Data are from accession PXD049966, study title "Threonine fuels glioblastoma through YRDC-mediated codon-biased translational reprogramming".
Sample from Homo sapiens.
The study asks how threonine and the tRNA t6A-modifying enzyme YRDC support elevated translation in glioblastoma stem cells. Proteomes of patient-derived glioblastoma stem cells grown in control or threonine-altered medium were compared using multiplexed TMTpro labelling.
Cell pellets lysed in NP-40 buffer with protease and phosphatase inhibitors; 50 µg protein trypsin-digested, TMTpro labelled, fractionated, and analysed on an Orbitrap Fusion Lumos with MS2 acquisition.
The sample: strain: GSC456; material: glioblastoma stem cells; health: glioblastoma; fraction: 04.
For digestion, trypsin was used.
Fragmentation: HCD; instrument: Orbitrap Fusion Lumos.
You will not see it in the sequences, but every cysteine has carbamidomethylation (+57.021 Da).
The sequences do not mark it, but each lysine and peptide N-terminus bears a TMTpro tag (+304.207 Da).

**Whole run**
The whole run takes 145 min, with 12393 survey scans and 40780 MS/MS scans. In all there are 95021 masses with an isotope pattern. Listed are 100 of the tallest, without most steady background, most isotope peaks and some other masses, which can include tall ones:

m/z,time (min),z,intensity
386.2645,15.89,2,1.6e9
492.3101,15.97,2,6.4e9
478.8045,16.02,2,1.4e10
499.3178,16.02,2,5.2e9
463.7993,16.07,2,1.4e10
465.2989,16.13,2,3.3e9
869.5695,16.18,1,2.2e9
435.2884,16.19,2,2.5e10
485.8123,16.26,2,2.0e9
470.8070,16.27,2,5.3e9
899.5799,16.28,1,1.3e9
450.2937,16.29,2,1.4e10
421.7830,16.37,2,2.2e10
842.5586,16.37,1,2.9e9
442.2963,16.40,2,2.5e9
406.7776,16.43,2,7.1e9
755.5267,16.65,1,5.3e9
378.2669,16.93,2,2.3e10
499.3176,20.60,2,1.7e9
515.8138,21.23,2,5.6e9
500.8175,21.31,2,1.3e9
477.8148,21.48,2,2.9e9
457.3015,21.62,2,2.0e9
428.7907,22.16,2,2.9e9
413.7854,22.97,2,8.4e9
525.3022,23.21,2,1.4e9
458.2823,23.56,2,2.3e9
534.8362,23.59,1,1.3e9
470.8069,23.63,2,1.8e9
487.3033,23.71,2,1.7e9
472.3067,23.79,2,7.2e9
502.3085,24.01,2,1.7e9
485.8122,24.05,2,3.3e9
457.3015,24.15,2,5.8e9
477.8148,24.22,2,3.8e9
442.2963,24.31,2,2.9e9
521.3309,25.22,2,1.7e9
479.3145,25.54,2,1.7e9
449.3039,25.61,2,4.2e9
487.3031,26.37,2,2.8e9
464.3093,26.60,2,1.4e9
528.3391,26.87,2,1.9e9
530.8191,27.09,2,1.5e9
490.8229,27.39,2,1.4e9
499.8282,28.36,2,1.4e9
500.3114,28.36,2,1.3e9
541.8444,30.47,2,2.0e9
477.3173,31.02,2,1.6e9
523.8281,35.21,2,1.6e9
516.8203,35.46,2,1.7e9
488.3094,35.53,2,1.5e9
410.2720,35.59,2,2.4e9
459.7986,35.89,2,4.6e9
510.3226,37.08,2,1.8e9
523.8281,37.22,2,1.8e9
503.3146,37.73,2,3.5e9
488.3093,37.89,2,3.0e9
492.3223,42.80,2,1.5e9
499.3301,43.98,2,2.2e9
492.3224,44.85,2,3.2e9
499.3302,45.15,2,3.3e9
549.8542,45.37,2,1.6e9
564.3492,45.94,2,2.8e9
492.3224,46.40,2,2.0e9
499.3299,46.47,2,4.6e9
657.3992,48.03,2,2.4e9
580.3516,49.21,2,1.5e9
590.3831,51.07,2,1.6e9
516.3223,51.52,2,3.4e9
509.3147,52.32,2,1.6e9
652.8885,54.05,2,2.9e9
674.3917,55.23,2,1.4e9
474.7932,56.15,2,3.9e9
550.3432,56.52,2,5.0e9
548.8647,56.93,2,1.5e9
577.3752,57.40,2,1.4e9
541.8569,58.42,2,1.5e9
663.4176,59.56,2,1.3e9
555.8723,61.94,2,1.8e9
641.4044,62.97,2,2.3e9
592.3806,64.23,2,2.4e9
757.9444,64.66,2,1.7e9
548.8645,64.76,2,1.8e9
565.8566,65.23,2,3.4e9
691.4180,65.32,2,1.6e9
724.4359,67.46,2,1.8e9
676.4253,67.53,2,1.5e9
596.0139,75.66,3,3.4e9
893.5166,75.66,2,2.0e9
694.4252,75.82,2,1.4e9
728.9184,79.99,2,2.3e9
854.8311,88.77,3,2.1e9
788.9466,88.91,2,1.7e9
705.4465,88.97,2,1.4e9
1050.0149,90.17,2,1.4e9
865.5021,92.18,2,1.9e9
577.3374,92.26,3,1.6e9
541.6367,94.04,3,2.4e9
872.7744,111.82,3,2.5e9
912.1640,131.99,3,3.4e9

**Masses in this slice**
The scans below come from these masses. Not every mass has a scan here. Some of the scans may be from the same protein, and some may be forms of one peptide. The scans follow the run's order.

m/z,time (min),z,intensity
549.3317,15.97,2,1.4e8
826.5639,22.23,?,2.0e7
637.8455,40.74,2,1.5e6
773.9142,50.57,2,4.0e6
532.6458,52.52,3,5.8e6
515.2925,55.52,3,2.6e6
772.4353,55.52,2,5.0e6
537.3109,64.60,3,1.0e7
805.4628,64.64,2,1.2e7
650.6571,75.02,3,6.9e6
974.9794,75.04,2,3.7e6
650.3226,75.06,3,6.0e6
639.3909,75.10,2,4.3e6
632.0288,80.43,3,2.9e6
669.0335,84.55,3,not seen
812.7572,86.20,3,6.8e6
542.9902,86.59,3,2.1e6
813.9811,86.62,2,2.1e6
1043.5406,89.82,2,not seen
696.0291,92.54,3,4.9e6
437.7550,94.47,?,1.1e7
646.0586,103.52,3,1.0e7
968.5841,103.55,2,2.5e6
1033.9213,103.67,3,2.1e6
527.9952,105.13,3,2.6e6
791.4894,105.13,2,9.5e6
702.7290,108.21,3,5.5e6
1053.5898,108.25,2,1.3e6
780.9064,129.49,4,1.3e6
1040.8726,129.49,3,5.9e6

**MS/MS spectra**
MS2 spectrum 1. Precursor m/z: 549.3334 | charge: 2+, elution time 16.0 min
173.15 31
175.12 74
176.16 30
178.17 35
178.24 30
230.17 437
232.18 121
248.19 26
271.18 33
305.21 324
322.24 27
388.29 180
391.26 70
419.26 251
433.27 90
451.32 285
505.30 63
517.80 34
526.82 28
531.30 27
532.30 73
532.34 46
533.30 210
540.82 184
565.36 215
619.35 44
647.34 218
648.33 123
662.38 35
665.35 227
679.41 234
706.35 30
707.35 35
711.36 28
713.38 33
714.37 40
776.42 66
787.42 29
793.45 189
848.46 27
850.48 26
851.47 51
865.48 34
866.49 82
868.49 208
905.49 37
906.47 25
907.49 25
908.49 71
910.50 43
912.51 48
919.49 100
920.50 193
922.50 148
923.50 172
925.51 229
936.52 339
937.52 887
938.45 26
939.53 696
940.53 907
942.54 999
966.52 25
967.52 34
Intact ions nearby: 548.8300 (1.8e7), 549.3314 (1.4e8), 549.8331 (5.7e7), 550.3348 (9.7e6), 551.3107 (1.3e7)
Top candidate: unknown

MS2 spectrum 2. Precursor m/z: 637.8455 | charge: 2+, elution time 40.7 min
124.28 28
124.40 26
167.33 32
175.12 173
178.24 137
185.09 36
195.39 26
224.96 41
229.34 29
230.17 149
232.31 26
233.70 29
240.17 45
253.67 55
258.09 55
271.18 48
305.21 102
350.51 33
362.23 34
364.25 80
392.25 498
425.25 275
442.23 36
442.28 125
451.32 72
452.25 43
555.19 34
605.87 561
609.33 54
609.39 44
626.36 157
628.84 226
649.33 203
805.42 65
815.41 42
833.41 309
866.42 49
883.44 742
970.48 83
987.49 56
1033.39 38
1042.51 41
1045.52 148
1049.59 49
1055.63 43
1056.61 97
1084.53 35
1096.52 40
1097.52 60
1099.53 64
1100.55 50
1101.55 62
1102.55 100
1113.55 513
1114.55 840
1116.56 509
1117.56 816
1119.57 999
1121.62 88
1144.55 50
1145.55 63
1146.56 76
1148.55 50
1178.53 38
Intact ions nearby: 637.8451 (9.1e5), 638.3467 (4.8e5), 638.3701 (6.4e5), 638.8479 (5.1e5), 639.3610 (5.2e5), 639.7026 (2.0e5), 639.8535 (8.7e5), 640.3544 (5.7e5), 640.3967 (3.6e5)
Top candidate: SPCPSPGIR (strong, 95%)
Source protein: Guanine nucleotide exchange factor DBS (MCF2L, O15068)
Peak assignments: y1 +R = 175.12; y4 +PGI = 442.28; y6 +PS = 626.36; y8 +PC = 883.44; y8 2+ = 442.23; b1 +S = 392.25; b3 +PC = 649.33; b5 +PS = 833.41; b7 +PG = 987.49; y2-NH3 = 271.18; y4-NH3 = 425.25; y6-NH3 = 609.33; y8-NH3 = 866.42; b5-H2O = 815.41; a1 = 364.25; a5 = 805.42; p-H2O 2+ = 628.84; int PSPGI = 452.25; tag ion = 305.21

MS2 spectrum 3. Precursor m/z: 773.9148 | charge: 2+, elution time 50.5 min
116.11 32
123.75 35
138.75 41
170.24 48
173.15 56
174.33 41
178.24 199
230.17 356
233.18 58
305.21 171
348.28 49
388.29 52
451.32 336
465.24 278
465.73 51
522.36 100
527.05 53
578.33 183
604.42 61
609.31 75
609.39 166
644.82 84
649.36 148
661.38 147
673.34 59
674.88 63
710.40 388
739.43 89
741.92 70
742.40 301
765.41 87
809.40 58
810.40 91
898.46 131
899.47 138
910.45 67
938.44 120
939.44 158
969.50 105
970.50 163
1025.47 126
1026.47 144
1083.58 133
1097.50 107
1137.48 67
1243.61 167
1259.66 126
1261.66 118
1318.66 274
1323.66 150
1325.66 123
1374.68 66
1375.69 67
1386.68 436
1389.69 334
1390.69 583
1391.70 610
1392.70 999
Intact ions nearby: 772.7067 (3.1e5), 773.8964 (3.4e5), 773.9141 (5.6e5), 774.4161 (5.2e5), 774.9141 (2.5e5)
Top candidate: CLACESAK (very strong, 99%)
Source protein: Nuclear pore complex protein Nup153 (NUP153, P49790)
Peak assignments: y1 +K = 451.32; y2 +A = 522.36; y3 +S = 609.39; y5 +CE = 898.46; y6 +A = 969.50; b1 +C = 465.24; b2 +L = 578.33; b3 +A = 649.36; b4 +C = 809.40; b5 +E = 938.44; b6 +S = 1025.47; a5 = 910.45; tag ion = 305.21; y5 iso1 = 899.47; b6 iso1 = 1026.47

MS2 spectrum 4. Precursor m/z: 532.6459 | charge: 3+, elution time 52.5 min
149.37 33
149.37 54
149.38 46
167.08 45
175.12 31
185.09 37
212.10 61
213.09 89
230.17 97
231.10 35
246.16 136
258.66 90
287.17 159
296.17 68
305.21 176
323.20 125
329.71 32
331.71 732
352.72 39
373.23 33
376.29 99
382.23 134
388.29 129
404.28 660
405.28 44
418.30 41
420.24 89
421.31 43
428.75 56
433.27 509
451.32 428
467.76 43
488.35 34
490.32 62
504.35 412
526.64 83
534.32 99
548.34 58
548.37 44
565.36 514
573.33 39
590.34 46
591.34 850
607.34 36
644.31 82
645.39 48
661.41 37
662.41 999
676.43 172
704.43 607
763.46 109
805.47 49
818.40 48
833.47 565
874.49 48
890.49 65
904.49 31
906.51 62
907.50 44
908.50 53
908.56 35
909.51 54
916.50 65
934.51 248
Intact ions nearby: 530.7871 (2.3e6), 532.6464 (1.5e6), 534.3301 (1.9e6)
Top candidate: QTGIETPNK (very strong, 99%)
Source protein: Nuclear pore complex protein Nup153 (NUP153, P49790)
Peak assignments: y1 +K = 451.32; y2 +N = 565.36; y3 +P = 662.41; y3 2+ = 331.71; y4 +T = 763.46; y4 2+ = 382.23; b1 +Q = 433.27; b2 +T = 534.32; b3 +G = 591.34; b4 +I = 704.43; b5 +E = 833.47; b6 +T = 934.51; y2-NH3 = 548.34; y3-NH3 = 645.39; y3-NH3 2+ = 323.20; y4-H2O 2+ = 373.23; y5-H2O = 874.49; b3-H2O = 573.33; b6-H2O = 916.50; a1 = 405.28; a4 = 676.43; a5 = 805.47; p-H2O 3+ = 526.64; int PN = 212.10; int ET-H2O = 213.09; int ET = 231.10; tag ion = 305.21

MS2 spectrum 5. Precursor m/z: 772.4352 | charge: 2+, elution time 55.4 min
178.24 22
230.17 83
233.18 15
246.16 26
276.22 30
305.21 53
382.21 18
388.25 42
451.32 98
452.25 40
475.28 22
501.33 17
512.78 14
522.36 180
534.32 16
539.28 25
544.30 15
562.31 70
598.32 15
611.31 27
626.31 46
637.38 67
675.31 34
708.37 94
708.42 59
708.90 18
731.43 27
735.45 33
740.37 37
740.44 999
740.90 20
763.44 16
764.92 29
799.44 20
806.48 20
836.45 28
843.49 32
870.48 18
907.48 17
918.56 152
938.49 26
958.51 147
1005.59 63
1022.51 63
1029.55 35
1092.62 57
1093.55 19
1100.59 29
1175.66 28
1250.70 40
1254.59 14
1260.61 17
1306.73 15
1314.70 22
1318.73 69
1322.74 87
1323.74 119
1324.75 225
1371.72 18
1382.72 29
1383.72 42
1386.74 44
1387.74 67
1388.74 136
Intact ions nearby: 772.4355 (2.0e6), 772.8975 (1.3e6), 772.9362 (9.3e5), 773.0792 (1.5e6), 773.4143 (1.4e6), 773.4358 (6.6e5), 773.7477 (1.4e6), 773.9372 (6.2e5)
Top candidate: M(+15.99)SSPLADAK (very strong, 99%)
Source protein: Nuclear pore complex protein Nup153 (NUP153, P49790)
Peak assignments: y1 +K = 451.32; y2 +A = 522.36; y3 +D = 637.38; y4 +A = 708.42; y6 +PL = 918.56; y7 +S = 1005.59; y8 +S = 1092.62; b1 +M(+15.99) = 452.25; b2 +S = 539.28; b3 +S = 626.31; b5 +PL = 836.45; b6 +A = 907.48; b7 +D = 1022.51; b8 +A = 1093.55; b2-CH4SO = 475.28; b3-CH4SO = 562.31; b6-CH4SO = 843.49; b7-CH4SO = 958.51; b8-CH4SO = 1029.55; a3 = 598.32; p-CH4SO 2+ = 740.44; p-H2O 2+ = 763.44; tag ion = 305.21

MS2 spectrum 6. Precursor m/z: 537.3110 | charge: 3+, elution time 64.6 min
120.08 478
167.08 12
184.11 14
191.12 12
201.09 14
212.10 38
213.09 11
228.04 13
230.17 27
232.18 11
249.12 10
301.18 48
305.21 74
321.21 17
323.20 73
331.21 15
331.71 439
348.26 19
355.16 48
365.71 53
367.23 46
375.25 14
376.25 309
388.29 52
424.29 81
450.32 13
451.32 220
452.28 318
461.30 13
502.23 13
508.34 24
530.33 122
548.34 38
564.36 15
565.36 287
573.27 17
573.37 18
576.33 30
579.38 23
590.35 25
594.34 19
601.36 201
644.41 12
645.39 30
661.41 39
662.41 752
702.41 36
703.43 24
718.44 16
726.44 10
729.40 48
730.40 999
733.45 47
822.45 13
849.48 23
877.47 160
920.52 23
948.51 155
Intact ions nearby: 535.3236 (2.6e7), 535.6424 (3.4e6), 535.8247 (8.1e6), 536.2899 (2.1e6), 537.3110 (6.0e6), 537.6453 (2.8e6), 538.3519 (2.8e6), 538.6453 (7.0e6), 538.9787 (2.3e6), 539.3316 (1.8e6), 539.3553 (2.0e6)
Top candidate: APGAEFAPNK (very strong, 99%)
Source protein: Non-POU domain-containing octamer-binding protein (NONO, Q15233)
Peak assignments: y1 +K = 451.32; y2 +N = 565.36; y3 +P = 662.41; y3 2+ = 331.71; y4 +A = 733.45; y4 2+ = 367.23; b1 +A = 376.25; b3 +PG = 530.33; b4 +A = 601.36; b5 +E = 730.40; b6 +F = 877.47; b7 +A = 948.51; y2-NH3 = 548.34; y3-H2O = 644.41; y3-NH3 = 645.39; y3-NH3 2+ = 323.20; a1 = 348.26; a4 = 573.37; a5 = 702.41; a6 = 849.48; a7 = 920.52; int PN-CO = 184.11; int AE = 201.09; int PN = 212.10; int PGAE = 355.16; int PGAEF = 502.23; int PGAEFA = 573.27; imm F = 120.08; tag ion = 305.21

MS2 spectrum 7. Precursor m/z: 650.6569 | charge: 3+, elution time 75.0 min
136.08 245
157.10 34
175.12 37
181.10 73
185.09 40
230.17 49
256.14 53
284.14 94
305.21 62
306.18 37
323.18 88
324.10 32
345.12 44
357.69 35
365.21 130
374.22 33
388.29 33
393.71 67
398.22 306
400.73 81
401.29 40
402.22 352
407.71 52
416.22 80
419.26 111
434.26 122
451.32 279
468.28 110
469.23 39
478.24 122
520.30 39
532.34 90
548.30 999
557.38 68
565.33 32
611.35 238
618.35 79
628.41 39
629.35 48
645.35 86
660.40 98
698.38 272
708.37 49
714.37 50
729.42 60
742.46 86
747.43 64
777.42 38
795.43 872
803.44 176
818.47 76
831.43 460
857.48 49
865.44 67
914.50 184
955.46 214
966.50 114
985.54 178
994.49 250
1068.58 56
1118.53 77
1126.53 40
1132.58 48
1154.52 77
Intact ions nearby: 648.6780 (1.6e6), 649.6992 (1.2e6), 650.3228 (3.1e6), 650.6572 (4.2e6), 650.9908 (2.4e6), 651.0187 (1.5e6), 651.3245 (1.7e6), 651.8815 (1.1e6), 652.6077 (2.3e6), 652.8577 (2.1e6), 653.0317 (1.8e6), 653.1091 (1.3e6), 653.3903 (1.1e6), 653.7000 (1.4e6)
Top candidate: ENPWYCPSCK via the M+1 peak (very strong, 99%)
Source protein: Ubiquitin carboxyl-terminal hydrolase 11 (USP11, P51784)
Peak assignments: y1 +K = 451.32; y2 +C = 611.35; y2 2+ = 306.18; y3 +S = 698.38; y4 +P = 795.43; y4 2+ = 398.22; y5 +C = 955.46; y5 2+ = 478.24; y6 +Y = 1118.53; b1 +E = 434.26; b2 +N = 548.30; b3 +P = 645.35; b4 +W = 831.43; b5 +Y = 994.49; b6 +C = 1154.52; y4-H2O = 777.42; y5-H2O 2+ = 469.23; a2 = 520.30; a4 = 803.44; a5 = 966.50; a6 = 1126.53; int PS-CO = 157.10; int PS = 185.09; int PW-CO = 256.14; int PW = 284.14; int YC = 324.10; int CPS = 345.12; imm Y = 136.08; tag ion = 305.21

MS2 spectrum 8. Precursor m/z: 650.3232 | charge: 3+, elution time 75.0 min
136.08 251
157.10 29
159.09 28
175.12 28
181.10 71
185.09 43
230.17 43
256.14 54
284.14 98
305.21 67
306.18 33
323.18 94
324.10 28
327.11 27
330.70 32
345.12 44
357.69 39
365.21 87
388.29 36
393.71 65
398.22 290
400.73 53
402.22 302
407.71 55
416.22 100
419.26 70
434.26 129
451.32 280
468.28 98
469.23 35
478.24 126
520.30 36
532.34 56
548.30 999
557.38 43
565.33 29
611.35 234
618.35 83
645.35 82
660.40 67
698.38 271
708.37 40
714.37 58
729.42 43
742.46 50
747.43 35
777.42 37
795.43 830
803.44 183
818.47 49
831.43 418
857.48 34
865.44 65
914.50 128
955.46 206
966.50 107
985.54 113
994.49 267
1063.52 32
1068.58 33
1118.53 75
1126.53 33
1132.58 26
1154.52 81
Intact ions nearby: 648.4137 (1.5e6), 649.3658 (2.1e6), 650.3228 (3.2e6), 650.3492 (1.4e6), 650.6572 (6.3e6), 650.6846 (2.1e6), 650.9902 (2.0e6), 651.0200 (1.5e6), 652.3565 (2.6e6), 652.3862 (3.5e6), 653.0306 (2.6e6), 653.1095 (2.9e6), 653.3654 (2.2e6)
Top candidate: ENPWYCPSCK (very strong, 99%)
Source protein: Ubiquitin carboxyl-terminal hydrolase 11 (USP11, P51784)
Peak assignments: y1 +K = 451.32; y2 +C = 611.35; y2 2+ = 306.18; y3 +S = 698.38; y4 +P = 795.43; y4 2+ = 398.22; y5 +C = 955.46; y5 2+ = 478.24; y6 +Y = 1118.53; b1 +E = 434.26; b2 +N = 548.30; b3 +P = 645.35; b4 +W = 831.43; b5 +Y = 994.49; b6 +C = 1154.52; y4-H2O = 777.42; y5-H2O 2+ = 469.23; a2 = 520.30; a4 = 803.44; a5 = 966.50; a6 = 1126.53; int PS-CO = 157.10; int PS = 185.09; int PW-CO = 256.14; int PW = 284.14; int YC = 324.10; int CPS-H2O = 327.11; int CPS = 345.12; imm Y = 136.08; imm W = 159.09; tag ion = 305.21

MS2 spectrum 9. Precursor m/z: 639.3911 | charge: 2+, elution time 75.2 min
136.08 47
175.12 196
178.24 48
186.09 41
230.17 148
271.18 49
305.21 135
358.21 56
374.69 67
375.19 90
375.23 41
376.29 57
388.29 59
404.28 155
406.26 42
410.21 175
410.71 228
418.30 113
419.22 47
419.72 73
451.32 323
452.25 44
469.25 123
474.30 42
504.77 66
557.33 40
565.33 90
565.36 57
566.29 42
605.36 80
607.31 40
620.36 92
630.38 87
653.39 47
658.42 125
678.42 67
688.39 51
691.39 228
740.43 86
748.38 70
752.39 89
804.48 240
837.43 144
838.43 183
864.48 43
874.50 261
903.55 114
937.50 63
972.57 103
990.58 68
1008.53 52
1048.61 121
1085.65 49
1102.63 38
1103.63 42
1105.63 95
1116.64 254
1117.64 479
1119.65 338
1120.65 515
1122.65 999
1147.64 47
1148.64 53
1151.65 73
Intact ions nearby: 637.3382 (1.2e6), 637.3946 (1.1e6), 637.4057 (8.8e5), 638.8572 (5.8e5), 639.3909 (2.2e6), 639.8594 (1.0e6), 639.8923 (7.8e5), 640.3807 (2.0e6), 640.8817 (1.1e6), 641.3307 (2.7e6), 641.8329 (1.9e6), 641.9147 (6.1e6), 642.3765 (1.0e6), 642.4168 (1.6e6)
Top candidate: VSEAIVSIR (very strong, 99%)
Source protein: ATP-binding cassette sub-family C member 4 (ABCC4, O15439)
Peak assignments: y1 +R = 175.12; y3 +SI = 375.23; y4 +V = 474.30; y6 +AI = 658.42; y8 +SE = 874.50; b1 +V = 404.28; b3 +SE = 620.36; b4 +A = 691.39; b5 +I = 804.48; b6 +V = 903.55; b7 +S = 990.58; y2-NH3 = 271.18; y3-NH3 = 358.21; b7-H2O = 972.57; b8-H2O = 1085.65; a1 = 376.29; p-H2O 2+ = 630.38; tag ion = 305.21

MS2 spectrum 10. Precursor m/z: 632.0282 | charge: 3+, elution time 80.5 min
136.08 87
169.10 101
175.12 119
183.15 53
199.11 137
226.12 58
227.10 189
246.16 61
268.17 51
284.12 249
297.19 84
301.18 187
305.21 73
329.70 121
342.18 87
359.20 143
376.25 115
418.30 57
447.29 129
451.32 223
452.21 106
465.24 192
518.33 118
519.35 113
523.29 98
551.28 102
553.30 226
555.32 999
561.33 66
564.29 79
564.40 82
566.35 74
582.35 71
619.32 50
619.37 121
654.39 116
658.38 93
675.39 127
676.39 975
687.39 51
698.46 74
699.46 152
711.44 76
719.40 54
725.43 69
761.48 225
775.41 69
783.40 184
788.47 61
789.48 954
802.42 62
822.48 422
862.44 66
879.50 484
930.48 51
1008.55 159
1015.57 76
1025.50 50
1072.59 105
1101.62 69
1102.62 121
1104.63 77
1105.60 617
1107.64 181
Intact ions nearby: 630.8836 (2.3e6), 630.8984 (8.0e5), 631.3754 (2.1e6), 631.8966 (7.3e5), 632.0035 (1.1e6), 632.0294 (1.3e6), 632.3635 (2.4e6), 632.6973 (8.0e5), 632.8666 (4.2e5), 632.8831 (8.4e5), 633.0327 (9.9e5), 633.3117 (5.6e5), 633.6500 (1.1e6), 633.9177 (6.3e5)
Top candidate: AAATGLPEGPAVPVPSR (very strong, 99%)
Source protein: Zinc transporter ZIP11 (SLC39A11, Q8N1S5)
Peak assignments: y1 +R = 175.12; y3 +PS = 359.20; y5 +PV = 555.32; y6 +V = 654.39; y7 +A = 725.43; y8 +P = 822.48; y9 +G = 879.50; y10 +E = 1008.55; y11 +P = 1105.60; y11 2+ = 553.30; b1 +A = 376.25; b2 +A = 447.29; b3 +A = 518.33; b4 +T = 619.37; b5 +G = 676.39; b6 +L = 789.48; b8 +PE = 1015.57; b9 +G = 1072.59; y3-NH3 = 342.18; b5-H2O = 658.38; a6 = 761.48; int PA = 169.10; int PE-CO = 199.11; int GPA = 226.12; int PE = 227.10; int GLP = 268.17; int PEG = 284.12; int PEGPA = 452.21; int PEGPAV = 551.28; tag ion = 305.21

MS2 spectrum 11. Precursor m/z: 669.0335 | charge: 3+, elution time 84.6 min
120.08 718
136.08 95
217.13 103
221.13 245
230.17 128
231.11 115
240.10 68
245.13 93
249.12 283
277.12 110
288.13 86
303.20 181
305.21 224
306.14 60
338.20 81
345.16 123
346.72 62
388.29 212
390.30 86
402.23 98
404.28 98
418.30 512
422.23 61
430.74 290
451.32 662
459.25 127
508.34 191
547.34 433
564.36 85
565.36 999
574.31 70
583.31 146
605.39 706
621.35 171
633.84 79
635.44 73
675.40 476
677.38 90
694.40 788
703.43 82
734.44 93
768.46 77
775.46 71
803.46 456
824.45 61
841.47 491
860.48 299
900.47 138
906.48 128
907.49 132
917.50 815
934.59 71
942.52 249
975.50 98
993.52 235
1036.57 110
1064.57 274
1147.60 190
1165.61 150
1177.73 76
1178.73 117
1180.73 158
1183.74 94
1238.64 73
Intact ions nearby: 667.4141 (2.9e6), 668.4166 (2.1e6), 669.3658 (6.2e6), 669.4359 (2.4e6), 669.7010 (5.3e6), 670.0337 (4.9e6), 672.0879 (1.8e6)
Top candidate: TSQLGDSPFYPGK (very strong, 99%)
Source protein: Nuclear pore complex protein Nup153 (NUP153, P49790)
Peak assignments: y1 +K = 451.32; y2 +G = 508.34; y3 +P = 605.39; y3 2+ = 303.20; y4 +Y = 768.46; b3 +TSQ = 621.35; b4 +L = 734.44; b6 +GD = 906.48; b7 +S = 993.52; b7-H2O = 975.50; imm F = 120.08; imm Y = 136.08; tag ion = 305.21; b6 iso1 = 907.49

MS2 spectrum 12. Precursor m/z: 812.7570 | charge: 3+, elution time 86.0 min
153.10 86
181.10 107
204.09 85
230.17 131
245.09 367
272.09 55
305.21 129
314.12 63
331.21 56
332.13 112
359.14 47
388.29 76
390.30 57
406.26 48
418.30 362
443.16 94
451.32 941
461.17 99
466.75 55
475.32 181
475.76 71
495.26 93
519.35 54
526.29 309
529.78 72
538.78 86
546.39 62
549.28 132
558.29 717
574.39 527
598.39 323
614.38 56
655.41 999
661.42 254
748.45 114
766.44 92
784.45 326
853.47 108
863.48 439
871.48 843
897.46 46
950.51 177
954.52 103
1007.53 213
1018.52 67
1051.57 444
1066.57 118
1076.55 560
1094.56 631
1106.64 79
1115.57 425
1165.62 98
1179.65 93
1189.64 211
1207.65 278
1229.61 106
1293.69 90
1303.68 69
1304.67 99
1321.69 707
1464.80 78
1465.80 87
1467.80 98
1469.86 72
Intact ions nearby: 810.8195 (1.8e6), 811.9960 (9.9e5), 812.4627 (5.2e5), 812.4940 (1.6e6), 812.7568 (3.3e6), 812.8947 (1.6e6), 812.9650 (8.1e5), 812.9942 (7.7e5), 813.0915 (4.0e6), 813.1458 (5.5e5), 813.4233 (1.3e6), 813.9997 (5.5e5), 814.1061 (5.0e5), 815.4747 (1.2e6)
Top candidate: IGVSSDSGSINPM(+15.99)SEGFK (very strong, 99%)
Source protein: Nuclear pore complex protein Nup153 (NUP153, P49790)
Peak assignments: y1 +K = 451.32; y2 +F = 598.39; y3 +G = 655.41; y4 +E = 784.45; y5 +S = 871.48; y6 +M(+15.99) = 1018.52; y7 +P = 1115.57; y7 2+ = 558.29; y8 +N = 1229.61; b1 +I = 418.30; b2 +G = 475.32; b3 +V = 574.39; b4 +S = 661.42; b5 +S = 748.45; b6 +D = 863.48; b7 +S = 950.51; b8 +G = 1007.53; b9 +S = 1094.56; b10 +I = 1207.65; b11 +N = 1321.69; y4-H2O = 766.44; y5-H2O = 853.47; y6-CH4SO = 954.52; y7-CH4SO = 1051.57; y7-CH4SO 2+ = 526.29; y7-H2O 2+ = 549.28; y8-CH4SO = 1165.62; b9-H2O = 1076.55; b10-H2O = 1189.64; b11-H2O = 1303.68; b11-NH3 = 1304.67; a1 = 390.30; a3 = 546.39; a9 = 1066.57; a10 = 1179.65; a11 = 1293.69; int PM(+15.99) = 245.09; int PM(+15.99)S-H2O = 314.12; int PM(+15.99)S = 332.13; int NPM(+15.99) = 359.14; int PM(+15.99)SE = 461.17; tag ion = 305.21

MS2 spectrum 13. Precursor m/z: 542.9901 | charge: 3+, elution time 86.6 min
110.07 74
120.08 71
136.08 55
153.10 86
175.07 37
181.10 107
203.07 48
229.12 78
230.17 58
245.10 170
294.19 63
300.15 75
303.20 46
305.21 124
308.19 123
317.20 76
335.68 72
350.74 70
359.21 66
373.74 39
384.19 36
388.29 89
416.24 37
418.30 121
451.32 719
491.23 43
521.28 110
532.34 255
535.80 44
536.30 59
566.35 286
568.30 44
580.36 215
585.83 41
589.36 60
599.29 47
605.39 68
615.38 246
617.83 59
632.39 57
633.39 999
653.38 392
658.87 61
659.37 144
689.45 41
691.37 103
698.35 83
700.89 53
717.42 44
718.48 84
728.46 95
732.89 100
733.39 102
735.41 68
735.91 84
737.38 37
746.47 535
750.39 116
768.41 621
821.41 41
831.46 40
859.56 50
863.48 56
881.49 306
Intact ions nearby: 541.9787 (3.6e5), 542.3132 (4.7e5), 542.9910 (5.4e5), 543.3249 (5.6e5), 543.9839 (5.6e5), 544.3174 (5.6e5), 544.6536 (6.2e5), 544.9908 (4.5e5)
Top candidate: LNTIIDSDK (very strong, 99%)
Source protein: ATP-binding cassette sub-family C member 4 (ABCC4, O15439)
Peak assignments: y1 +K = 451.32; y2 +D = 566.35; y3 +S = 653.38; y4 +D = 768.41; y5 +I = 881.49; b1 +L = 418.30; b2 +N = 532.34; b3 +T = 633.39; b4 +I = 746.47; b5 +I = 859.56; y4-H2O = 750.39; y5-H2O = 863.48; b3-H2O = 615.38; b4-H2O = 728.46; a3 = 605.39; a4 = 718.48; int DS-CO = 175.07; int DS = 203.07; int ID = 229.12; tag ion = 305.21

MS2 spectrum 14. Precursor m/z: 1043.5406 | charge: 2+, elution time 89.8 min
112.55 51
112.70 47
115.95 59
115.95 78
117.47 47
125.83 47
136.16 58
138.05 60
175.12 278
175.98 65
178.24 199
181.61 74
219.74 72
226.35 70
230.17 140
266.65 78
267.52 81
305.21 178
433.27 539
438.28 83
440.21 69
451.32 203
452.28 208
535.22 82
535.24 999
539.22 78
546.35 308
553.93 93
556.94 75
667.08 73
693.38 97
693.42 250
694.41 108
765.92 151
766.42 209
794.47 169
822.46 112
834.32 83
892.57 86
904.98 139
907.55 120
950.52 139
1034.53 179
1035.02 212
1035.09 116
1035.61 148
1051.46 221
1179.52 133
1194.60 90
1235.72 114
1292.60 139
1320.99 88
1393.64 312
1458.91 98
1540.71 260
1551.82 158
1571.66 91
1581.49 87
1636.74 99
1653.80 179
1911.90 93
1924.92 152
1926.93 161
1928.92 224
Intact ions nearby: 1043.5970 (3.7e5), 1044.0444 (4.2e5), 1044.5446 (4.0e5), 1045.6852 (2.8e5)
Top candidate: QLFTLQTVNSN(+0.98)GTSDR (very strong, 99%)
Source protein: Ubiquitin carboxyl-terminal hydrolase 11 (USP11, P51784)
Peak assignments: y1 +R = 175.12; y5 = 535.24; y10 = 1051.46; y11 +Q = 1179.52; y12 +L = 1292.60; y13 +T = 1393.64; y14 +F = 1540.71; y15 +L = 1653.80; b1 +Q = 433.27; b2 +L = 546.35; b3 +F = 693.42; b4 +T = 794.47; b5 +L = 907.55; b6 +Q = 1035.61; b8 +TV = 1235.72; b11 +NSN(+0.98) = 1551.82; y8-NH3 = 834.32; p-H2O 2+ = 1034.53; p-NH3 2+ = 1035.02; tag ion = 305.21

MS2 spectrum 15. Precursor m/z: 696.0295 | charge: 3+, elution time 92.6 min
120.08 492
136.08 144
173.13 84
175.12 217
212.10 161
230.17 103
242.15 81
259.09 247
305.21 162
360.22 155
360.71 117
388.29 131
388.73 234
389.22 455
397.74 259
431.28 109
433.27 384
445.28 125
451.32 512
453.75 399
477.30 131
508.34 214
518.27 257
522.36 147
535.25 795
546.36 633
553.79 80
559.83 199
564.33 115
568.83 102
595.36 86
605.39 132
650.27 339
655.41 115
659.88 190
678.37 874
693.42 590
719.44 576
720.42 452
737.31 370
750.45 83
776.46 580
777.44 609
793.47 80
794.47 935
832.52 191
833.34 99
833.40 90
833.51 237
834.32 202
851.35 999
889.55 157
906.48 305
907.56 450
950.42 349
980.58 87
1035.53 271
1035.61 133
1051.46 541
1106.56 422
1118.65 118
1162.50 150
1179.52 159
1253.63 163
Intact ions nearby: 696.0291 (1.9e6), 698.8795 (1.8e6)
The same neutral mass as scan 14, at another charge, but 3 min later. The peaks in common include that scan's b3, b4, b5, b6, y1, y5, y10 and y11.
Top candidate: QLFTLQTVNSN(+0.98)GTSDR (very strong, 99%)
Source protein: Ubiquitin carboxyl-terminal hydrolase 11 (USP11, P51784)
Peak assignments: y1 +R = 175.12; y5 = 535.25; y6 +N(+0.98) = 650.27; y7 +S = 737.31; y8 +N = 851.35; y9 +V = 950.42; y10 +T = 1051.46; y11 +Q = 1179.52; b1 +Q = 433.27; b2 +L = 546.36; b3 +F = 693.42; b4 +T = 794.47; b5 +L = 907.56; b6 +Q = 1035.61; y8-H2O = 833.34; y8-NH3 = 834.32; y11-NH3 = 1162.50; b4-H2O = 776.46; b4-NH3 = 777.44; b5-H2O = 889.55; b7-H2O = 1118.65; int LQ = 242.15; imm F = 120.08; tag ion = 305.21

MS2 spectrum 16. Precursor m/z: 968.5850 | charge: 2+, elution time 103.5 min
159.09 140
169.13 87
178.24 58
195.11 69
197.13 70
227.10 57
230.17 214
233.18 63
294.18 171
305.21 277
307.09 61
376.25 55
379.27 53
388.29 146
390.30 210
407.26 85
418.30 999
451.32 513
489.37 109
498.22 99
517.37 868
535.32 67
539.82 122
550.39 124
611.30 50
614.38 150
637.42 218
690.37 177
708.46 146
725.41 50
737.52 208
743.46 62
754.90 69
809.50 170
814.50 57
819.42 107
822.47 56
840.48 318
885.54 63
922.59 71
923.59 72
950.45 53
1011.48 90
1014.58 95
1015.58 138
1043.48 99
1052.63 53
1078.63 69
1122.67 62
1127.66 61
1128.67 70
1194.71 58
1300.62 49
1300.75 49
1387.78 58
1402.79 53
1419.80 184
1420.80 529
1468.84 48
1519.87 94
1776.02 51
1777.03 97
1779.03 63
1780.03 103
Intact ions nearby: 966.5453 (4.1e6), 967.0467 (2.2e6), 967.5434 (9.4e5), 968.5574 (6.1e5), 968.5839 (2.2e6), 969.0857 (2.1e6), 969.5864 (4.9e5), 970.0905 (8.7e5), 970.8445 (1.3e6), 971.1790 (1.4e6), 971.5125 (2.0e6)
Top candidate: LVPEAAEITASVK (very strong, 99%)
Source protein: Protein RUFY3 (RUFY3, Q7L099)
Peak assignments: y1 +K = 451.32; y2 +V = 550.39; y3 +S = 637.42; y4 +A = 708.46; y5 +T = 809.50; y6 +I = 922.59; y8 +AE = 1122.67; y11 +PEA = 1419.80; b1 +L = 418.30; b2 +V = 517.37; b4 +PE = 743.46; b5 +A = 814.50; b6 +A = 885.54; b7 +E = 1014.58; b8 +I = 1127.66; a1 = 390.30; a2 = 489.37; int VP-CO = 169.13; int VP = 197.13; int PE = 227.10; int PEAAE = 498.22; int PEAAEI = 611.30; tag ion = 305.21; y6 iso1 = 923.59; b8 iso1 = 1128.67

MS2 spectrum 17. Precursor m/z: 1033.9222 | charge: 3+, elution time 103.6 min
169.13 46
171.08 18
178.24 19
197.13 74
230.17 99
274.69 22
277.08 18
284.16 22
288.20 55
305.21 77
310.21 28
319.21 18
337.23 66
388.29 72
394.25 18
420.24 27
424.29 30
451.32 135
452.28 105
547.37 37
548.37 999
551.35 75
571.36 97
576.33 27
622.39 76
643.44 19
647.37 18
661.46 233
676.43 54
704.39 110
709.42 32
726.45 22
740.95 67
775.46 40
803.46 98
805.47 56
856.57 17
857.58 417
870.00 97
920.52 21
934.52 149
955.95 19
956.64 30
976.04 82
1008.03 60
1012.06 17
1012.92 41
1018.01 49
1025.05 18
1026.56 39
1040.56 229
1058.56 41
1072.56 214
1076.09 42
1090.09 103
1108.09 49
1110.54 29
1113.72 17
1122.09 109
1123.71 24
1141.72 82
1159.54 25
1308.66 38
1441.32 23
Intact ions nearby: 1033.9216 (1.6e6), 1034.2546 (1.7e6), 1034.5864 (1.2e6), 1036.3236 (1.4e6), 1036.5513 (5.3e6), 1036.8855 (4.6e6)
Top candidate: FVASKPLEEEEM(+15.99)EVPVLPK (very strong, 99%)
Source protein: Nuclear pore complex protein Nup153 (NUP153, P49790)
Peak assignments: y1 +K = 451.32; y2 +P = 548.37; y2 2+ = 274.69; y3 +L = 661.46; y5 +PV = 857.58; y6 +V = 956.64; b1 +F = 452.28; b2 +V = 551.35; b3 +A = 622.39; b4 +S = 709.42; b5 +K = 1141.72; b5 2+ = 571.36; b7 2+ +PL = 676.43; b8 2+ +E = 740.95; b9 2+ +E = 805.47; b10 2+ +E = 870.00; b11 2+ +E = 934.52; b12 2+ +M(+15.99) = 1008.03; b13 2+ +E = 1072.56; b14 2+ +V = 1122.09; y3-H2O = 643.44; b5-H2O = 1123.71; a1 = 424.29; a5 = 1113.72; int VP-CO = 169.13; int VP = 197.13; int EM(+15.99) = 277.08; int PVL = 310.21; tag ion = 305.21

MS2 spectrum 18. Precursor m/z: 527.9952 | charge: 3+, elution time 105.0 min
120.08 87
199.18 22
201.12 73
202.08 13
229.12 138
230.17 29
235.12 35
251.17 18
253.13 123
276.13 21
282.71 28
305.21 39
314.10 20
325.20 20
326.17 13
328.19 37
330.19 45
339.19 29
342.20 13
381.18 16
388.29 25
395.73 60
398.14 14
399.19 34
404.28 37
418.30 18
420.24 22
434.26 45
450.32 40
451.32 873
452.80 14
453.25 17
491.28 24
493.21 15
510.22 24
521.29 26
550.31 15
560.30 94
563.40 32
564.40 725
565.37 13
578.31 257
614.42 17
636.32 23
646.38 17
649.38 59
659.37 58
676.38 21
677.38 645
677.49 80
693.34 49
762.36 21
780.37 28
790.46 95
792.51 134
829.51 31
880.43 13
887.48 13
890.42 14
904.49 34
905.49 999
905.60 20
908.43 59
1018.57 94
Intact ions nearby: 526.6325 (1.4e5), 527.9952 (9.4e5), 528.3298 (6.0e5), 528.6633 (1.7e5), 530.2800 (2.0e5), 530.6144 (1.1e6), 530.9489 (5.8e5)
Top candidate: EGSVLDILK (very strong, 99%)
Source protein: Nuclear pore complex protein Nup153 (NUP153, P49790)
Peak assignments: y1 +K = 451.32; y2 +L = 564.40; y2 2+ = 282.71; y3 +I = 677.49; y4 +D = 792.51; y5 +L = 905.60; b1 +E = 434.26; b2 +G = 491.28; b3 +S = 578.31; b4 +V = 677.38; b5 +L = 790.46; b6 +D = 905.49; b7 +I = 1018.57; b3-H2O = 560.30; b4-H2O = 659.37; b6-H2O = 887.48; a3 = 550.31; a4 = 649.38; int LD-CO = 201.12; int LD = 229.12; int VLD = 328.19; int LDI = 342.20; tag ion = 305.21

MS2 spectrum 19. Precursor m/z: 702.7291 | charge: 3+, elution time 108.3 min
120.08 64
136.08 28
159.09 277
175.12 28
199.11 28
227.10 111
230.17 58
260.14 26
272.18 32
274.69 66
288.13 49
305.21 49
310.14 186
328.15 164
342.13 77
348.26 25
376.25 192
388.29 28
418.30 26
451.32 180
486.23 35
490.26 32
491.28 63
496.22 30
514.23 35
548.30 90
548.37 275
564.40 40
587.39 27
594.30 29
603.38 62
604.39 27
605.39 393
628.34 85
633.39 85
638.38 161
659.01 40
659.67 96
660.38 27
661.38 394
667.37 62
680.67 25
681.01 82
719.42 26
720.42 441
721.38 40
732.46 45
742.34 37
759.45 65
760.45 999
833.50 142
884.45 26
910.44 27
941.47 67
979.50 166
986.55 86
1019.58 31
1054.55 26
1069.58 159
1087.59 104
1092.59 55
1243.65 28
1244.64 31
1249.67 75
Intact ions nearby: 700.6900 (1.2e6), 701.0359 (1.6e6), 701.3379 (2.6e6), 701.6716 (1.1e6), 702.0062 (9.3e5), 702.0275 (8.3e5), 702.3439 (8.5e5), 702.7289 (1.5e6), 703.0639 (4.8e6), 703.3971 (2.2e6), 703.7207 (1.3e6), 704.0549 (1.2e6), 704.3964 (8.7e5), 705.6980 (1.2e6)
Top candidate: ADGIVPETWIDGPK (very strong, 99%)
Source protein: Large ribosomal subunit protein uL24m (MRPL24, Q96A35)
Peak assignments: y1 +K = 451.32; y2 +P = 548.37; y2 2+ = 274.69; y3 +G = 605.39; y4 +D = 720.42; y5 +I = 833.50; y6 +W = 1019.58; y8 +ET = 1249.67; b1 +A = 376.25; b2 +D = 491.28; b3 +G = 548.30; b4 +I = 661.38; b5 +V = 760.45; b7 +PE = 986.55; b8 +T = 1087.59; b8-H2O = 1069.58; a1 = 348.26; a4 = 633.39; a5 = 732.46; int PE-CO = 199.11; int PE = 227.10; int TW-CO = 260.14; int TW = 288.13; int PET-H2O = 310.14; int PET = 328.15; int PETW = 514.23; int PETWID = 742.34; imm W = 159.09; tag ion = 305.21

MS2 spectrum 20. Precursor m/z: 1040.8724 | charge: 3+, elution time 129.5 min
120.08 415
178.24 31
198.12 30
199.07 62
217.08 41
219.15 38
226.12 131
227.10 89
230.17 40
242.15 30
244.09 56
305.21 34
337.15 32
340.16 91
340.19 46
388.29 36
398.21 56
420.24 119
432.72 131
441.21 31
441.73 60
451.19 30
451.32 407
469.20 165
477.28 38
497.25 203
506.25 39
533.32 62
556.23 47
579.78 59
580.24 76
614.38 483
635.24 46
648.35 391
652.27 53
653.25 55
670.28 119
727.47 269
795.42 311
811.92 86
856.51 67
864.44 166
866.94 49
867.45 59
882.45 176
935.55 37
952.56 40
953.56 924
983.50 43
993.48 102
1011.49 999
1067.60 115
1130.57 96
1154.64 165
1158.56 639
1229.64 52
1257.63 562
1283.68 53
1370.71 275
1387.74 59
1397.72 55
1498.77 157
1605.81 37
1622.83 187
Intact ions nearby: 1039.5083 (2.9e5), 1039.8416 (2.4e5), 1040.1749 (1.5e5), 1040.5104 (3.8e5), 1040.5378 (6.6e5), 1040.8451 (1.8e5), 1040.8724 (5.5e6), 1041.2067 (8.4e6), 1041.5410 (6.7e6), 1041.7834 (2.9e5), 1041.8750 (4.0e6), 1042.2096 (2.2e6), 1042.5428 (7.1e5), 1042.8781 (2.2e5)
Top candidate: DLDFSEFVIQPQNESNPELYK (very strong, 99%)
Source protein: Ubiquitin carboxyl-terminal hydrolase 11 (USP11, P51784)
Peak assignments: y1 +K = 451.32; y2 +Y = 614.38; y3 +L = 727.47; y4 +E = 856.51; y5 +P = 953.56; y5 2+ = 477.28; y6 +N = 1067.60; y7 +S = 1154.64; y8 +E = 1283.68; y9 +N = 1397.72; y11 +PQ = 1622.83; y11 2+ = 811.92; b1 +D = 420.24; b2 +L = 533.32; b3 +D = 648.35; b4 +F = 795.42; b5 +S = 882.45; b6 +E = 1011.49; b7 +F = 1158.56; b8 +V = 1257.63; b9 +I = 1370.71; b10 +Q = 1498.77; y5-H2O = 935.55; y11-NH3 = 1605.81; y12-H2O 2+ = 866.94; b5-H2O = 864.44; b6-H2O = 993.48; a6 = 983.50; a7 = 1130.57; a8 = 1229.64; int QP-CO = 198.12; int SE-H2O = 199.07; int SE = 217.08; int QP = 226.12; int PE = 227.10; int IQ = 242.15; int NE = 244.09; int PQN = 340.16; int PEL = 340.19; int PQNE = 469.20; int PQNES = 556.23; int PQNESN = 670.28; imm F = 120.08; tag ion = 305.21; y12-H2O 2+ iso1 = 867.45

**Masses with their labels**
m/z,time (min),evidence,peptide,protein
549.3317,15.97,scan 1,no label,-
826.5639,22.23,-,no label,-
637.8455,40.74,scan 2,SPCPSPGIR,MCF2L
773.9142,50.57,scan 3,CLACESAK,NUP153
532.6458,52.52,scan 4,QTGIETPNK,NUP153
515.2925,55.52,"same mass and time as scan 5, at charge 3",M(+15.99)SSPLADAK,NUP153
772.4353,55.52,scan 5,M(+15.99)SSPLADAK,NUP153
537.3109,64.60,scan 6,APGAEFAPNK,NONO
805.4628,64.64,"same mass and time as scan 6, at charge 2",APGAEFAPNK,NONO
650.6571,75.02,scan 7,ENPWYCPSCK via the M+1 peak,USP11
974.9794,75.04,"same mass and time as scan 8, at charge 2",ENPWYCPSCK,USP11
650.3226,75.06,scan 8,ENPWYCPSCK,USP11
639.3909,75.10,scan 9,VSEAIVSIR,ABCC4
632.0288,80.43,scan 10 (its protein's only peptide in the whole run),AAATGLPEGPAVPVPSR,SLC39A11 (rests on one peptide)
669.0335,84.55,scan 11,TSQLGDSPFYPGK,NUP153
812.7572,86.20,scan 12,IGVSSDSGSINPM(+15.99)SEGFK,NUP153
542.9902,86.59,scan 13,LNTIIDSDK,ABCC4
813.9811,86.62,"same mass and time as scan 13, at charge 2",LNTIIDSDK,ABCC4
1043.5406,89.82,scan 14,QLFTLQTVNSN(+0.98)GTSDR,USP11
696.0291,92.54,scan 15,QLFTLQTVNSN(+0.98)GTSDR,USP11
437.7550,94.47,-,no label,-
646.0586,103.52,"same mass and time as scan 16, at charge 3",LVPEAAEITASVK,RUFY3
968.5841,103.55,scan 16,LVPEAAEITASVK,RUFY3
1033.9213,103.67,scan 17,FVASKPLEEEEM(+15.99)EVPVLPK,NUP153
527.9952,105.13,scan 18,EGSVLDILK,NUP153
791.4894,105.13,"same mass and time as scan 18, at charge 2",EGSVLDILK,NUP153
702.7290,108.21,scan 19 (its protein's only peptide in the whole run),ADGIVPETWIDGPK,MRPL24 (rests on one peptide)
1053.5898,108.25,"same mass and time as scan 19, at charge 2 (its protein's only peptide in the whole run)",ADGIVPETWIDGPK,MRPL24 (rests on one peptide)
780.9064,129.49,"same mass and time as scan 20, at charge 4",DLDFSEFVIQPQNESNPELYK,USP11
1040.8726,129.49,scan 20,DLDFSEFVIQPQNESNPELYK,USP11

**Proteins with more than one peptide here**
- Scans 3, 4, 5, 11, 12, 17 and 18: 7 peptides of Nuclear pore complex protein Nup153 (NUP153, P49790). These scans cover residues 251-263, 318-326, 456-474, 605-613, 694-702, 871-878 and 934-951 of its 1475 residues.
- Scans 7, 8, 14, 15 and 20: 3 peptides of Ubiquitin carboxyl-terminal hydrolase 11 (USP11, P51784). These scans cover residues 715-730, 797-806 and 851-871 of its 963 residues.
- Scans 9 and 13: 2 peptides of ATP-binding cassette sub-family C member 4 (ABCC4, O15439). These scans cover residues 376-384 and 1235-1243 of its 1325 residues.